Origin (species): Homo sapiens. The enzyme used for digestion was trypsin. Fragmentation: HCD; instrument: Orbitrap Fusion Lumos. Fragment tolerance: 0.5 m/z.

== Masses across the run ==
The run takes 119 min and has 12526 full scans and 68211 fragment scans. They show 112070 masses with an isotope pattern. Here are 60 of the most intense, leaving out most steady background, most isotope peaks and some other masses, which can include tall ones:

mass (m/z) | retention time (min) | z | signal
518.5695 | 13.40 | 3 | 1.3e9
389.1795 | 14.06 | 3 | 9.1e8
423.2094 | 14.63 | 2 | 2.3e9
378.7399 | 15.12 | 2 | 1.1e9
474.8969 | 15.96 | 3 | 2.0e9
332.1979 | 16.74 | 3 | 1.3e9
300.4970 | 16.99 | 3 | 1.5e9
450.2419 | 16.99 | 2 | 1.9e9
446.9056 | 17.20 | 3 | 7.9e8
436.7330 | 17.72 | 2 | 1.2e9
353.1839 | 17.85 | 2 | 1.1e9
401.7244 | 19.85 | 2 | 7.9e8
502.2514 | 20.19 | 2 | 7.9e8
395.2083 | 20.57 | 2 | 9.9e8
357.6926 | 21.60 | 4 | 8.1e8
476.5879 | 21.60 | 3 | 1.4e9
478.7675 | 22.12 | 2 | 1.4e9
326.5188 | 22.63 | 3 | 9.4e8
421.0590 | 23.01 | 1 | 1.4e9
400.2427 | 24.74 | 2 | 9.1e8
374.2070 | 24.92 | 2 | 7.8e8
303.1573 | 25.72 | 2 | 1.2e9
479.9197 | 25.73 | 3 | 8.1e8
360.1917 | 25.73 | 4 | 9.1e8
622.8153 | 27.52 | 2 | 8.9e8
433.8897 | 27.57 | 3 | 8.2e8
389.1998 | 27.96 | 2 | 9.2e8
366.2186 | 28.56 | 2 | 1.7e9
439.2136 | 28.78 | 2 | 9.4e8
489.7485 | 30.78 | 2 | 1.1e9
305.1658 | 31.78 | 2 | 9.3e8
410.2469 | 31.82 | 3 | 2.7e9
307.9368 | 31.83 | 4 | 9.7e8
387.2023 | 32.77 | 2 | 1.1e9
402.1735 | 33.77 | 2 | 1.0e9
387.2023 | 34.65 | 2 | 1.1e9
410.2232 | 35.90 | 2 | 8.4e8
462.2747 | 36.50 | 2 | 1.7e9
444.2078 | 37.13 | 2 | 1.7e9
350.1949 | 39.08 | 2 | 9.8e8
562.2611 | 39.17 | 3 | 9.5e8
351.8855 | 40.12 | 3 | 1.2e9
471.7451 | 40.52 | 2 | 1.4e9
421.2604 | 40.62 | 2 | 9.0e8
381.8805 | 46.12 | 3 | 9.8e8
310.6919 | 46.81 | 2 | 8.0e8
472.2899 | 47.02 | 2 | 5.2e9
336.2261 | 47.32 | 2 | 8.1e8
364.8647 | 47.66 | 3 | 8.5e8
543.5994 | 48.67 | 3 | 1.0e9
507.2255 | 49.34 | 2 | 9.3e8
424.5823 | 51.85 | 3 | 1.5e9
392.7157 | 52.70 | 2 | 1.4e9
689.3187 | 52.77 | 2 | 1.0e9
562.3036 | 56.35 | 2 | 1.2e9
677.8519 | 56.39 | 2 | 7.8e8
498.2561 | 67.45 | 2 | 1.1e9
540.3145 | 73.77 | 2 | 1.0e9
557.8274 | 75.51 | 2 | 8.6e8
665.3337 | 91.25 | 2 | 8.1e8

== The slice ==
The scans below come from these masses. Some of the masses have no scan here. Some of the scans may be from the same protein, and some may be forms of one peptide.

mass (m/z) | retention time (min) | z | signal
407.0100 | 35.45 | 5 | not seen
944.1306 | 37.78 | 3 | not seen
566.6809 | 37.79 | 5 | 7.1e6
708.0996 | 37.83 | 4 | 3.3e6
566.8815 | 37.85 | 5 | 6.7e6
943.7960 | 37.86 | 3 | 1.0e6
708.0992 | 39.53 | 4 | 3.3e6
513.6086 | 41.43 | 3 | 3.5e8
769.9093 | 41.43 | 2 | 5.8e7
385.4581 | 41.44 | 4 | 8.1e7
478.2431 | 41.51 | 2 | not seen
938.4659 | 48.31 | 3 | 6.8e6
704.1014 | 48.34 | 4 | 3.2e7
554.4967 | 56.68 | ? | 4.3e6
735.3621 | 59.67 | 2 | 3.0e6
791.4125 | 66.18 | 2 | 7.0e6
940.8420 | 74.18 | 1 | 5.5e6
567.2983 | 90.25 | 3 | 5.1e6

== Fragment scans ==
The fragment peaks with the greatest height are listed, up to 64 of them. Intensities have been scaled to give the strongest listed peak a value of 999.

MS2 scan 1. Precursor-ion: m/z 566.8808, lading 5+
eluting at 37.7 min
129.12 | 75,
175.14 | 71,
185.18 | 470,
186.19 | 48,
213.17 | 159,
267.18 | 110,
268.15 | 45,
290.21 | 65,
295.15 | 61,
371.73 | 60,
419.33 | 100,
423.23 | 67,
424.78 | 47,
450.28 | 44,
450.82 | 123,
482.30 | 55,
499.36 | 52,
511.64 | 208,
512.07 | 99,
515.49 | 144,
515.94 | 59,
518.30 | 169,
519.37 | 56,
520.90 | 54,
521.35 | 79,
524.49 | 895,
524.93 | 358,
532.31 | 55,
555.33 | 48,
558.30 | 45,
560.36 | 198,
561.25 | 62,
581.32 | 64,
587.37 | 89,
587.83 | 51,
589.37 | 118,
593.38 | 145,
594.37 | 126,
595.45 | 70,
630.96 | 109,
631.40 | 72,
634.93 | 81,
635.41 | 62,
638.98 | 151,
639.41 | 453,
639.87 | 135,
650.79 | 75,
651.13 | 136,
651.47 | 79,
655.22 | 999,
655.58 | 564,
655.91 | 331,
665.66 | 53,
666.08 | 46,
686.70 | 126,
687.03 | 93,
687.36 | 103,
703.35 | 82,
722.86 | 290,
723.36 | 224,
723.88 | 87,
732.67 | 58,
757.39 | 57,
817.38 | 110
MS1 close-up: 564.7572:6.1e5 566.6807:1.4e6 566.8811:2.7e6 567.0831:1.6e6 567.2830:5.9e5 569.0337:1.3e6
Explained peaks: 175.14 -> y(1); 185.18 -> a(2); 213.17 -> b(2); 290.21 -> y(2); 419.33 -> y(3); 518.30 -> y(4); 519.37 -> y(4) iso1; 524.93 -> y(14) 3+; 589.37 -> y(5); 635.41 -> b(6); 638.98 -> y(11) 2+; 687.03 -> y(18) 3+; 703.35 -> y(6); 722.86 -> y(13) 2+; 817.38 -> y(7)
Candidate sequences:
1. VLPGMHHPIQM(+15.99)KPADSEKNNAVEDR as its M+1 isotope (confidence 55%)
2. VLPGM(+15.99)HHPIQMKPADSEKNNAVEDR as its M+1 isotope (confidence 30%)
3. VLP(+15.99)GMHHPIQMKPADSEKNNAVEDR as its M+1 isotope (confidence 5%)
Localization is not certain.

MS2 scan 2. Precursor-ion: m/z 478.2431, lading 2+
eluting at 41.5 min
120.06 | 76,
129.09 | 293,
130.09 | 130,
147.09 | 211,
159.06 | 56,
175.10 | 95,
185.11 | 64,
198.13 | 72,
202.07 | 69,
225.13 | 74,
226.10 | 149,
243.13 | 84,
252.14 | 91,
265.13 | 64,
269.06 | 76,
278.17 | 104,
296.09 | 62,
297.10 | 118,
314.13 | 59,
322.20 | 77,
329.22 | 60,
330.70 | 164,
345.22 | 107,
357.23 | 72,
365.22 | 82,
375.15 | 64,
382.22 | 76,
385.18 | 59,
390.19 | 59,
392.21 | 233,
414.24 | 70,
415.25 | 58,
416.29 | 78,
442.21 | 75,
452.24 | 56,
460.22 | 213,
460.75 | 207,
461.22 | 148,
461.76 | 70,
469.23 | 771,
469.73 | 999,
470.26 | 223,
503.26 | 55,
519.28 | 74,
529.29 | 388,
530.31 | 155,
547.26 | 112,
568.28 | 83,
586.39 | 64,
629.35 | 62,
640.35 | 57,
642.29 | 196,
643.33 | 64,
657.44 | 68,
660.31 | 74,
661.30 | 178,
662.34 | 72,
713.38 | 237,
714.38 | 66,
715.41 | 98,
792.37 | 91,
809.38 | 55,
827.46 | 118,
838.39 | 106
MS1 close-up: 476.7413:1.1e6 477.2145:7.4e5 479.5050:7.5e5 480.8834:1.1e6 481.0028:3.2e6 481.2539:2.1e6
Explained peaks: 129.09 -> y(1)-H2O; 147.09 -> y(1); 225.13 -> b(2)-H2O; 226.10 -> b(2)-NH3; 243.13 -> b(2); 265.13 -> y(4) 2+; 278.17 -> y(2); 296.09 -> b(3)-H2O; 297.10 -> b(3)-NH3; 314.13 -> b(3); 357.23 -> y(6) 2+; 375.15 -> y(3)-NH3; 392.21 -> y(3); 414.24 -> y(7) 2+; 469.73 -> prec-H2O 2+; 529.29 -> y(4); 530.31 -> y(4) iso1; 547.26 -> b(5)-NH3; 642.29 -> y(5); 643.33 -> y(5) iso1; 660.31 -> b(6)-H2O; 661.30 -> b(6)-NH3; 662.34 -> b(6)-NH3 iso1; 713.38 -> y(6); 714.38 -> y(6) iso1; 792.37 -> b(7)-NH3; 809.38 -> b(7); 827.46 -> y(7)
Candidate sequences:
1. QNALHNMK (confidence 99%)

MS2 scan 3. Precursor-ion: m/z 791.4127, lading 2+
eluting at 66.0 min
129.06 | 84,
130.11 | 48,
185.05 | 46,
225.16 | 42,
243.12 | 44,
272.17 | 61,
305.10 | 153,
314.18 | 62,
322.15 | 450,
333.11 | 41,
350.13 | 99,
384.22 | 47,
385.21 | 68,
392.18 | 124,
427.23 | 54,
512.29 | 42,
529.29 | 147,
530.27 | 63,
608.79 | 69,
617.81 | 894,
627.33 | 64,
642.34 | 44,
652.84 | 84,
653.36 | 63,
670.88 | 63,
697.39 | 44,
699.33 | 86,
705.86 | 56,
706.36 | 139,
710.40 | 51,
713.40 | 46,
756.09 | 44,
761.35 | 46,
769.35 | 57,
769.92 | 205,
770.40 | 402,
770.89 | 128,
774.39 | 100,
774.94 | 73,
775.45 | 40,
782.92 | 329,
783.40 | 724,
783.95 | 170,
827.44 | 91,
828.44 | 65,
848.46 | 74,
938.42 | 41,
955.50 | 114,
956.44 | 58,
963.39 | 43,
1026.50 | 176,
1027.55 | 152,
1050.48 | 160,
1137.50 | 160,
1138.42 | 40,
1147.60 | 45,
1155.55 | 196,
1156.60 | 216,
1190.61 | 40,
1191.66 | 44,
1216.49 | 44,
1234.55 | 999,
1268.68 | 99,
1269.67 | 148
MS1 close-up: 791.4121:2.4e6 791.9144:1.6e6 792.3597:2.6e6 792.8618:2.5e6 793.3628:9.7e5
Relative to scan 2, the neutral mass is about 626.34 Da heavier. The peaks in common include that scan's y(3), y(4), y(5), y(6) and y(7).
Explained peaks: 129.06 -> y(1)-H2O; 225.16 -> b(2)-H2O; 243.12 -> b(2); 314.18 -> b(3); 392.18 -> y(3); 427.23 -> b(4); 512.29 -> y(4)-NH3; 529.29 -> y(4); 530.27 -> y(4) iso1; 627.33 -> b(6); 642.34 -> y(5); 652.84 -> b(12) 2+; 705.86 -> y(13) 2+; 713.40 -> y(6); 783.40 -> prec-NH3 2+; 827.44 -> y(7); 938.42 -> y(8)-NH3; 955.50 -> y(8); 956.44 -> y(8) iso1; 1026.50 -> y(9); 1137.50 -> y(10)-H2O; 1138.42 -> y(10)-H2O iso1; 1155.55 -> y(10); 1190.61 -> b(11); 1268.68 -> y(11)
Candidate sequences:
1. K(+43.01)AALEAQNALHNMK (confidence 60%)
2. (+43.01)-KAALEAQNALHNMK (confidence 25%)
Localization is not certain.

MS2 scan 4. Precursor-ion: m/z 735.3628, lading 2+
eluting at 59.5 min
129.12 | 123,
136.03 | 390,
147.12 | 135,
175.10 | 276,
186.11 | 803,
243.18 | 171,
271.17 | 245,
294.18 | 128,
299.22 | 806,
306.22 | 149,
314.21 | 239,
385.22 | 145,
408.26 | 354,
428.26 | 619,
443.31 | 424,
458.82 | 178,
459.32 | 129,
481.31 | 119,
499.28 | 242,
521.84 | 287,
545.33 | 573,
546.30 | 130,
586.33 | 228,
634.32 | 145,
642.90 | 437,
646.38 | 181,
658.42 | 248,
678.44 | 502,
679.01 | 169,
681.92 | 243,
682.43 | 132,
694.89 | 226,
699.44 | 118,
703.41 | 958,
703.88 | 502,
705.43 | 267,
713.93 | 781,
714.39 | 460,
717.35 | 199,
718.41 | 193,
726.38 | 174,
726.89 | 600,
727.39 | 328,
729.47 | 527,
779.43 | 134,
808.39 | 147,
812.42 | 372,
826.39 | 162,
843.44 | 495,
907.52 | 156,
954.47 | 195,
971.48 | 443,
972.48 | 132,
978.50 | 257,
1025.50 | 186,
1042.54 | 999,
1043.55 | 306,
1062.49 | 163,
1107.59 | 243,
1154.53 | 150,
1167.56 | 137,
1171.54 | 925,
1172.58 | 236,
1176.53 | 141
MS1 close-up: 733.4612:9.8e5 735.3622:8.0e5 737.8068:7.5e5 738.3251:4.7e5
Explained peaks: 129.12 -> y(1)-H2O; 147.12 -> y(1); 186.11 -> b(2); 271.17 -> a(3); 294.18 -> y(2); 299.22 -> b(3); 408.26 -> y(3); 428.26 -> b(4); 481.31 -> b(5)-H2O; 499.28 -> b(5); 521.84 -> y(9) 2+; 545.33 -> y(4); 546.30 -> y(4) iso1; 586.33 -> y(10) 2+; 642.90 -> y(11) 2+; 658.42 -> y(5); 678.44 -> y(12) 2+; 726.38 -> prec-H2O 2+; 729.47 -> y(6); 812.42 -> b(8); 826.39 -> y(7)-NH3; 843.44 -> y(7); 907.52 -> b(9)-H2O; 954.47 -> y(8)-NH3; 971.48 -> y(8); 972.48 -> y(8) iso1; 1025.50 -> y(9)-NH3; 1042.54 -> y(9); 1043.55 -> y(9) iso1; 1062.49 -> b(10); 1154.53 -> y(10)-NH3; 1171.54 -> y(10); 1172.58 -> y(10) iso1; 1176.53 -> b(11)
Candidate sequences:
1. (+43.01)-AALEAQNALHNM(+15.99)K (confidence 85%)

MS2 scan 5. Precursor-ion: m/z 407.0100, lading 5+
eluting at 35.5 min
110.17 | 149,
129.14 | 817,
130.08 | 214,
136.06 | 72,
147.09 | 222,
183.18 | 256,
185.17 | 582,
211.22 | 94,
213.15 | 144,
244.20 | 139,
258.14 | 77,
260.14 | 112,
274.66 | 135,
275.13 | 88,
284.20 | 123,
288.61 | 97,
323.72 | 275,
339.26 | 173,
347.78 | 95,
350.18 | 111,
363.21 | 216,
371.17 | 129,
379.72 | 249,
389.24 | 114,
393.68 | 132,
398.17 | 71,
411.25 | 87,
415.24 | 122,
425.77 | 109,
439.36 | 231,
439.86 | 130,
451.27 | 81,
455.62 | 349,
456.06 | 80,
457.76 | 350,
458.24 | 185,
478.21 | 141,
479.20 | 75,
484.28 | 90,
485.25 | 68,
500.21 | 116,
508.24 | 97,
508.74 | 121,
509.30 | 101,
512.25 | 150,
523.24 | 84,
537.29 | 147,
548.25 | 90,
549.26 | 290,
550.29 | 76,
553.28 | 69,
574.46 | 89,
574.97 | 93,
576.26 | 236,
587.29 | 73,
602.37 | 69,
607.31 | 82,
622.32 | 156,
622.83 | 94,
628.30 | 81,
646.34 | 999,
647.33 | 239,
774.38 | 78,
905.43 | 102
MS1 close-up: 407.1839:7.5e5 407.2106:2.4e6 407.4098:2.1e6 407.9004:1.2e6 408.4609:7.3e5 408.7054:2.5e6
Explained peaks: 110.17 -> immonium H; 129.14 -> y(1)-H2O; 147.09 -> y(1); 185.17 -> a(2); 213.15 -> b(2); 258.14 -> y(2)-H2O; 275.13 -> y(5) 2+; 323.72 -> y(6) 2+; 363.21 -> y(3); 478.21 -> y(4); 549.26 -> y(5); 550.29 -> y(5) iso1; 622.32 -> y(11) 2+; 628.30 -> y(6)-H2O; 646.34 -> y(6); 647.33 -> y(6) iso1; 774.38 -> y(7); 905.43 -> y(8)
Candidate sequences:
1. VLPGM(+15.99)HHPIQMKPADSEK (confidence 95%)

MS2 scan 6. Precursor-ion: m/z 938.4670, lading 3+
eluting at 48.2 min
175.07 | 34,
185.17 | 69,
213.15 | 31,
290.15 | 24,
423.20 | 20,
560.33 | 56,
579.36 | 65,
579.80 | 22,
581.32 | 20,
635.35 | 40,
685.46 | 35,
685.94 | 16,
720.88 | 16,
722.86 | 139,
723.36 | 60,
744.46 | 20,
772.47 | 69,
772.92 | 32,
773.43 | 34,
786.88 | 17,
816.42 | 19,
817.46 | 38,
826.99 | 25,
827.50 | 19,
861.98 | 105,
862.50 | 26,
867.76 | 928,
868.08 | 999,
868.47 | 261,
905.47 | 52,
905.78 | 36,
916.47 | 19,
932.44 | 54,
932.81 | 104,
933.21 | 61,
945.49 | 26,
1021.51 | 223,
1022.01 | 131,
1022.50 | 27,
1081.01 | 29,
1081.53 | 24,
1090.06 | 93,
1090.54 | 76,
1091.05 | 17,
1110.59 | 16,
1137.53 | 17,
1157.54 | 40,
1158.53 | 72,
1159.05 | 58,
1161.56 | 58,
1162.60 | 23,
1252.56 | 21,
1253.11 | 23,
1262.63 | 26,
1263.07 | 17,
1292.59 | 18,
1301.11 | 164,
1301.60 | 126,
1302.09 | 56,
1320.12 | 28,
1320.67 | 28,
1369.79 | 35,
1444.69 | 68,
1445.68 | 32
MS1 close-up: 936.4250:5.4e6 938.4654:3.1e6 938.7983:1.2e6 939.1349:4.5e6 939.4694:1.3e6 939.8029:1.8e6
Explained peaks: 175.07 -> y(1); 185.17 -> a(2); 213.15 -> b(2); 290.15 -> y(2); 635.35 -> b(6); 722.86 -> y(13) 2+; 744.46 -> a(7); 772.47 -> b(7); 772.92 -> y(20) 3+; 817.46 -> y(7); 826.99 -> b(15) 2+; 868.08 -> y(23) 3+; 932.81 -> prec-H2O 3+; 945.49 -> y(8); 1021.51 -> y(18) 2+; 1090.06 -> y(19) 2+; 1110.59 -> b(10); 1158.53 -> y(20) 2+; 1161.56 -> y(10); 1162.60 -> y(10) iso1; 1252.56 -> y(22) 2+; 1262.63 -> b(23) 2+; 1301.11 -> y(23) 2+; 1320.12 -> b(24) 2+; 1369.79 -> b(12); 1444.69 -> y(13); 1445.68 -> y(13) iso1
Candidate sequences:
1. VLPGMHHPIQMKPADSEKNNAVEDR (confidence 99%)

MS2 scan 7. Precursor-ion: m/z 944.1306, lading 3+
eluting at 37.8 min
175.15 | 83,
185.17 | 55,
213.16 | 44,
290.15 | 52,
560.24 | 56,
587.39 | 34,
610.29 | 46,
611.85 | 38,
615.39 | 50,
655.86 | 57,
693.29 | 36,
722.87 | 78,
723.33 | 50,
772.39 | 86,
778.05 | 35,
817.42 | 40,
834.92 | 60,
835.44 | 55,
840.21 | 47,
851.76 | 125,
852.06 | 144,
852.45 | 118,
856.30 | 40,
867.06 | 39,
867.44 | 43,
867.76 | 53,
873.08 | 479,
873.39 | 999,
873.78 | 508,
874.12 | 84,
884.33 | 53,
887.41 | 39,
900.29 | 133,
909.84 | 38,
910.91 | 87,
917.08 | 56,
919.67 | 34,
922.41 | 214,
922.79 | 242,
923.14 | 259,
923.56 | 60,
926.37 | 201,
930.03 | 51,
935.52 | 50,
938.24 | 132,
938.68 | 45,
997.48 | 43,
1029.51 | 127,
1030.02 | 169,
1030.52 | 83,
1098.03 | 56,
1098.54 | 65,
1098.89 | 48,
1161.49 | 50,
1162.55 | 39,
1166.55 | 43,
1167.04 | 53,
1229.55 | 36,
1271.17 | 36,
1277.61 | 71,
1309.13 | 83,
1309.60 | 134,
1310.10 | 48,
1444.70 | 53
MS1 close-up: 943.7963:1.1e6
Explained peaks: 175.15 -> y(1); 185.17 -> a(2); 213.16 -> b(2); 290.15 -> y(2); 693.29 -> b(12) 2+; 722.87 -> y(13) 2+; 772.39 -> b(7); 817.42 -> y(7); 873.39 -> y(23) 3+; 910.91 -> y(24) 3+; 1029.51 -> y(18) 2+; 1098.03 -> y(19) 2+; 1161.49 -> y(10); 1162.55 -> y(10) iso1; 1166.55 -> y(20) 2+; 1309.60 -> y(23) 2+; 1444.70 -> y(13)
Candidate sequences:
1. VLPGMHHPIQM(+15.99)KPADSEKNNAVEDR as its M+1 isotope (confidence 80%)

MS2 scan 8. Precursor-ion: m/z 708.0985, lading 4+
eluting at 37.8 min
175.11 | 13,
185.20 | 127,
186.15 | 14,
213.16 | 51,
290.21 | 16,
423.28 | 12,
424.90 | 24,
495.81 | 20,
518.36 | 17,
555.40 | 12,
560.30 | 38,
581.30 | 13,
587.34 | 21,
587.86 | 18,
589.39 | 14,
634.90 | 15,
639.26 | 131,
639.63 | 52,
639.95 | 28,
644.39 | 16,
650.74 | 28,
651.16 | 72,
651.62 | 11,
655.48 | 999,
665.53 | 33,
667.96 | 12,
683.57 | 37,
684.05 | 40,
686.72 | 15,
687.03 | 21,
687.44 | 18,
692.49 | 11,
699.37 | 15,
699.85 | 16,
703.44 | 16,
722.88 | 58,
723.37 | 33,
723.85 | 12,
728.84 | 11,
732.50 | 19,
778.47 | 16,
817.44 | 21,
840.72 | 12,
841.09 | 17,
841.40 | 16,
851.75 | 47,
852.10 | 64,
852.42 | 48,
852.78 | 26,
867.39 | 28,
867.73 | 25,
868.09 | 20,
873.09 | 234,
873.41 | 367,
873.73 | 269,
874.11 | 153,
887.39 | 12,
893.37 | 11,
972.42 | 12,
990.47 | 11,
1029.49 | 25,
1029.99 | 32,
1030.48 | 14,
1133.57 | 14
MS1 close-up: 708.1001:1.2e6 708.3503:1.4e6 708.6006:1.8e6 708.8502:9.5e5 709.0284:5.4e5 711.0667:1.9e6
Compared with scan 6, this peptide measures about 15.99 Da heavier. Shared peaks include scan 6's b(2), y(7) and y(13) 2+. Shifted by that mass, divided by the ion's charge: that scan's b(6) to 651.16, y(23) 3+ to 873.41.
Explained peaks: 185.20 -> a(2); 213.16 -> b(2); 639.26 -> y(11) 2+; 651.16 -> b(6); 722.88 -> y(13) 2+; 817.44 -> y(7); 852.42 -> y(15) 2+; 873.41 -> y(23) 3+
Candidate sequences:
1. VLPGM(+15.99)HHPIQMKPADSEKNNAVEDR (confidence 55%)
2. VLPGMHHPIQM(+15.99)KPADSEKNNAVEDR (confidence 40%)
Localization is not certain.

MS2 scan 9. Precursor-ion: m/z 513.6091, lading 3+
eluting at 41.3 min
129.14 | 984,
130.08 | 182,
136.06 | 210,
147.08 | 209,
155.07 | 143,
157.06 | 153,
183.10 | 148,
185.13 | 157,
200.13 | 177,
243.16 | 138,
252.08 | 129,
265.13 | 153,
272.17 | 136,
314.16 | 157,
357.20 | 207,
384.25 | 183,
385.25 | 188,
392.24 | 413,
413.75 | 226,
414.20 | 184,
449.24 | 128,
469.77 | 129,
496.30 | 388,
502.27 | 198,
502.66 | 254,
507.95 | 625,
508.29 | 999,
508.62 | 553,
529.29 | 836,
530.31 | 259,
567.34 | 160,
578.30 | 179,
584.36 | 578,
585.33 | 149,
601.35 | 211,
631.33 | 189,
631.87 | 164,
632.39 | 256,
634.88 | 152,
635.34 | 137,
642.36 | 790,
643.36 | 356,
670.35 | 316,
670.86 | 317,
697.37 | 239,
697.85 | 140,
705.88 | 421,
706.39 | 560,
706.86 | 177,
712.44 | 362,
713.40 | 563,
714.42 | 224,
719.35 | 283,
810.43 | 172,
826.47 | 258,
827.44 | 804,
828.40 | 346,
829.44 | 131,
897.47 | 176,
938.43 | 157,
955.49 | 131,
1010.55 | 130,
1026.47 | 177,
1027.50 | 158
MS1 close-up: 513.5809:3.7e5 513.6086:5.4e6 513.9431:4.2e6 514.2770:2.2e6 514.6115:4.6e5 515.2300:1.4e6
Against scan 2, the neutral mass is about 583.33 Da heavier. Shared peaks include that scan's y(1), y(3), y(4), y(4) 2+, y(5), y(6) and y(7). Shifted by that mass, divided by the ion's charge: that scan's b(2) to 826.47 (b(8) here), b(3) to 897.47 (b(9) here), y(7) 2+ to 705.88 (y(13) 2+ here).
Explained peaks: 129.14 -> y(1)-H2O; 136.06 -> b(3) 2+; 147.08 -> y(1); 183.10 -> b(2)-NH3; 200.13 -> b(2); 243.16 -> a(3); 265.13 -> y(4) 2+; 357.20 -> b(7) 2+ or y(6) 2+; 384.25 -> b(4); 392.24 -> y(3); 413.75 -> b(8) 2+; 449.24 -> b(9) 2+; 496.30 -> b(5)-NH3; 507.95 -> prec-H2O 3+; 529.29 -> y(4); 530.31 -> y(4) iso1; 567.34 -> b(6)-NH3; 578.30 -> y(10) 2+; 584.36 -> b(6); 585.33 -> b(6) iso1; 631.33 -> b(12) 2+; 634.88 -> y(11) 2+; 642.36 -> y(5); 643.36 -> y(5) iso1; 670.35 -> y(12) 2+; 705.88 -> y(13) 2+; 712.44 -> b(7); 713.40 -> y(6); 714.42 -> y(6) iso1; 810.43 -> y(7)-NH3; 826.47 -> b(8); 827.44 -> y(7); 828.40 -> y(7) iso1; 897.47 -> b(9); 938.43 -> y(8)-NH3; 955.49 -> y(8); 1010.55 -> b(10); 1026.47 -> y(9)
Candidate sequences:
1. KAALEAQNALHNMK (confidence 99%)

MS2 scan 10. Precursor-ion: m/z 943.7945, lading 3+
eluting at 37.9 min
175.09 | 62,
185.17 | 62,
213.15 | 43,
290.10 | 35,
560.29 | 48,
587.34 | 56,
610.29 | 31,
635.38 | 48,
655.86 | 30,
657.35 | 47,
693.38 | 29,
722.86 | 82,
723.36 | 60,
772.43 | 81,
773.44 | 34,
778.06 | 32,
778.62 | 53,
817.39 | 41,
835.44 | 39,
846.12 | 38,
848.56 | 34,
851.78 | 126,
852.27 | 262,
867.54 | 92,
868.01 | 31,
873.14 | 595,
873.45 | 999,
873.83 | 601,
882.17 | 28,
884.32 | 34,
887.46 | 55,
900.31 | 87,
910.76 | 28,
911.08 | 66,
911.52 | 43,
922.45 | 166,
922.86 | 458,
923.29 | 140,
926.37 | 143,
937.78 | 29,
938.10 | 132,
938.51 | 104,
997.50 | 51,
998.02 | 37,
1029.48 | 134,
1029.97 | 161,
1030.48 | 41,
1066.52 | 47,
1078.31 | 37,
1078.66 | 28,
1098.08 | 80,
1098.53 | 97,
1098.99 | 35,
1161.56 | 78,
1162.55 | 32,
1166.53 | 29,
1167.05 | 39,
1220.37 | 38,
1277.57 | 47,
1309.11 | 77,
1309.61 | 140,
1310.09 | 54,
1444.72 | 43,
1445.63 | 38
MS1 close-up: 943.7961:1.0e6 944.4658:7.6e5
Compared with scan 6, this peptide measures about 15.98 Da heavier. Shared peaks include that scan's b(6), b(7), y(1), y(2), y(7), y(10), y(13) and y(13) 2+. Moved by the same mass, divided by the ion's charge: scan 6's y(18) 2+ to 1029.97, y(19) 2+ to 1098.08, y(20) 2+ to 1166.53, y(23) 3+ to 873.45.
Explained peaks: 175.09 -> y(1); 185.17 -> a(2); 213.15 -> b(2); 290.10 -> y(2); 635.38 -> b(6); 693.38 -> b(12) 2+; 722.86 -> y(13) 2+; 772.43 -> b(7); 773.44 -> b(7) iso1; 817.39 -> y(7); 851.78 -> y(15)-H2O 2+ or y(15)-NH3 2+; 867.54 -> y(23)-H2O 3+ or y(23)-NH3 3+; 873.45 -> y(23) 3+; 938.10 -> prec-H2O 3+; 1029.97 -> y(18) 2+; 1098.08 -> y(19) 2+; 1161.56 -> y(10); 1162.55 -> y(10) iso1; 1166.53 -> y(20) 2+; 1309.61 -> y(23) 2+; 1444.72 -> y(13); 1445.63 -> y(13) iso1
Candidate sequences:
1. VLPGMHHPIQM(+15.99)KPADSEKNNAVEDR (confidence 90%)

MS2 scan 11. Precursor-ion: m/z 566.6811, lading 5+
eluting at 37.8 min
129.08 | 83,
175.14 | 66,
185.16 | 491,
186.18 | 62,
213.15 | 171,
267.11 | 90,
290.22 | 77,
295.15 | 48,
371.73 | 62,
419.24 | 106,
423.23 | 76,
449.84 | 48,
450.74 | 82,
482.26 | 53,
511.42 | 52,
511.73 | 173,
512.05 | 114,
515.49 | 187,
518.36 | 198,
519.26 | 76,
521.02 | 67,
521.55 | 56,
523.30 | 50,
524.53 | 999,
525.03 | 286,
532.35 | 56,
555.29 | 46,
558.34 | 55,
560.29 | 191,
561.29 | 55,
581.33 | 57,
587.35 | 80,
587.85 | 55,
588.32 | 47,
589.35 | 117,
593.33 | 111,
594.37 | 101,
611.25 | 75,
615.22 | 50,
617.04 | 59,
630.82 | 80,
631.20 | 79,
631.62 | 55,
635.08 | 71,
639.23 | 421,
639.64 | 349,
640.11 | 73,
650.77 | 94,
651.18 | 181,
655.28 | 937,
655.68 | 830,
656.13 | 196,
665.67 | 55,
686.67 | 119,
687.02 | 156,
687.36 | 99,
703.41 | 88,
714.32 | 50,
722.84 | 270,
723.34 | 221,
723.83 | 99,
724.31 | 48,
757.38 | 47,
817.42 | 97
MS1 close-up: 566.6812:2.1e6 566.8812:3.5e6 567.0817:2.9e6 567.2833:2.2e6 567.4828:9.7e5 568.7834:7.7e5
Same neutral mass as scan 10, at another charge and at about the same time. A modification may sit on another residue here, which would move the fragments between the two sites. Shared peaks include that scan's b(2), y(1), y(2), y(7) and y(13) 2+.
Explained peaks: 175.14 -> y(1); 185.16 -> a(2); 213.15 -> b(2); 290.22 -> y(2); 295.15 -> y(5) 2+; 419.24 -> y(3); 518.36 -> y(4); 519.26 -> y(4) iso1; 525.03 -> y(14) 3+; 581.33 -> y(10) 2+; 589.35 -> y(5); 639.23 -> y(11) 2+; 703.41 -> y(6); 722.84 -> y(13) 2+; 817.42 -> y(7)
Candidate sequences:
1. VLPGM(+15.99)HHPIQMKPADSEKNNAVEDR (confidence 50%)
2. VLPGMHHPIQM(+15.99)KPADSEKNNAVEDR (confidence 45%)
Localization is not certain.

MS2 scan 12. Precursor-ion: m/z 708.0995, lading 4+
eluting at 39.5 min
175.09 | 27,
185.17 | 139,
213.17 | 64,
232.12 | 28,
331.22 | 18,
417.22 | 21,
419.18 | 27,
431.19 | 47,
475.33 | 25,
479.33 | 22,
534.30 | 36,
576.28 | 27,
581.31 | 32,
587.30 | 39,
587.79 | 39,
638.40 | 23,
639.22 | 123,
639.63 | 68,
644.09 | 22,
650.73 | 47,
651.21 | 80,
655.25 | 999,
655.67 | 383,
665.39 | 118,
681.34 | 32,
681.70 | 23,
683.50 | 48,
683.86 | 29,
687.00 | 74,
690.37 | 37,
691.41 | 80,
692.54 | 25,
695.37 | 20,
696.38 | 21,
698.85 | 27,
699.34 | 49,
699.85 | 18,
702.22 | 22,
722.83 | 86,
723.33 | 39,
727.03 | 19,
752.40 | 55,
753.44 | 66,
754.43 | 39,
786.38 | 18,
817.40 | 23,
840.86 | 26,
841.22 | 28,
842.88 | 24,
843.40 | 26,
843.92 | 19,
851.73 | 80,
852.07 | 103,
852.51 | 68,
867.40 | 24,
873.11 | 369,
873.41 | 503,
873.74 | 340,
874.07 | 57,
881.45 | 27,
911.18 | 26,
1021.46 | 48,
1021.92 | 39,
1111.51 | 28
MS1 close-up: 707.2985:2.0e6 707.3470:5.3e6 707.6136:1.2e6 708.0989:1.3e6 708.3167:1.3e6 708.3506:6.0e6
Same neutral mass as scan 10, at another charge, but 2 min later. A modification may sit on another residue here, which would move the fragments between the two sites. The peaks in common include that scan's b(2), y(1), y(7), y(13) 2+ and y(23) 3+.
Explained peaks: 175.09 -> y(1); 185.17 -> a(2); 213.17 -> b(2); 419.18 -> y(3); 639.22 -> y(11) 2+; 651.21 -> b(6); 665.39 -> y(12)-H2O 2+; 722.83 -> y(13) 2+; 817.40 -> y(7); 852.07 -> y(15) 2+; 873.41 -> y(23) 3+; 1021.46 -> y(18) 2+
Candidate sequences:
1. VLPGM(+15.99)HHPIQMKPADSEKNNAVEDR (confidence 90%)
2. VLPGMHHPIQM(+15.99)KPADSEKNNAVEDR (confidence 5%)
Localization is not certain.

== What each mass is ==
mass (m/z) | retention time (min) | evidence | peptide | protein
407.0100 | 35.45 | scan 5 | VLPGM(+15.99)HHPIQMKPADSEK | CELF1
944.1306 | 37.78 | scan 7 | VLPGMHHPIQM(+15.99)KPADSEKNNAVEDR as its M+1 isotope (uncertain) | CELF1, if the peptide is right
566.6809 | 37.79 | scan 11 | VLPGM(+15.99)HHPIQMKPADSEKNNAVEDR (site uncertain) | CELF1
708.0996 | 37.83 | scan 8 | VLPGM(+15.99)HHPIQMKPADSEKNNAVEDR (site uncertain) | CELF1
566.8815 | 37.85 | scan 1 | VLPGMHHPIQM(+15.99)KPADSEKNNAVEDR as its M+1 isotope (site uncertain) | CELF1
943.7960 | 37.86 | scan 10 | VLPGMHHPIQM(+15.99)KPADSEKNNAVEDR | CELF1
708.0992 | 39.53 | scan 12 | VLPGM(+15.99)HHPIQMKPADSEKNNAVEDR (site uncertain) | CELF1
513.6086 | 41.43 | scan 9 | KAALEAQNALHNMK | CELF1
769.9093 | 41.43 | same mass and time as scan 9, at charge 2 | KAALEAQNALHNMK | CELF1
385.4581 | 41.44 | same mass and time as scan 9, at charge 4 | KAALEAQNALHNMK | CELF1
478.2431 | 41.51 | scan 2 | QNALHNMK | CELF1
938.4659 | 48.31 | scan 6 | VLPGMHHPIQMKPADSEKNNAVEDR | CELF1
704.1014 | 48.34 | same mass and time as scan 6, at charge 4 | VLPGMHHPIQMKPADSEKNNAVEDR | CELF1
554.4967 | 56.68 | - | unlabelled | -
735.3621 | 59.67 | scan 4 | (+43.01)-AALEAQNALHNM(+15.99)K | CELF1
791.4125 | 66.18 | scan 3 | K(+43.01)AALEAQNALHNMK (site uncertain) | CELF1
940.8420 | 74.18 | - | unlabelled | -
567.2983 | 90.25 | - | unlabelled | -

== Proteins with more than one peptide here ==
- Scans 1, 2, 3, 4, 5, 6, 8, 9, 10, 11 and 12: 5 peptides of CUGBP Elav-like family member 1 (CELF1, Q92879). These scans cover residues 70-108 of its 486 residues. Scan 7 may belong here too.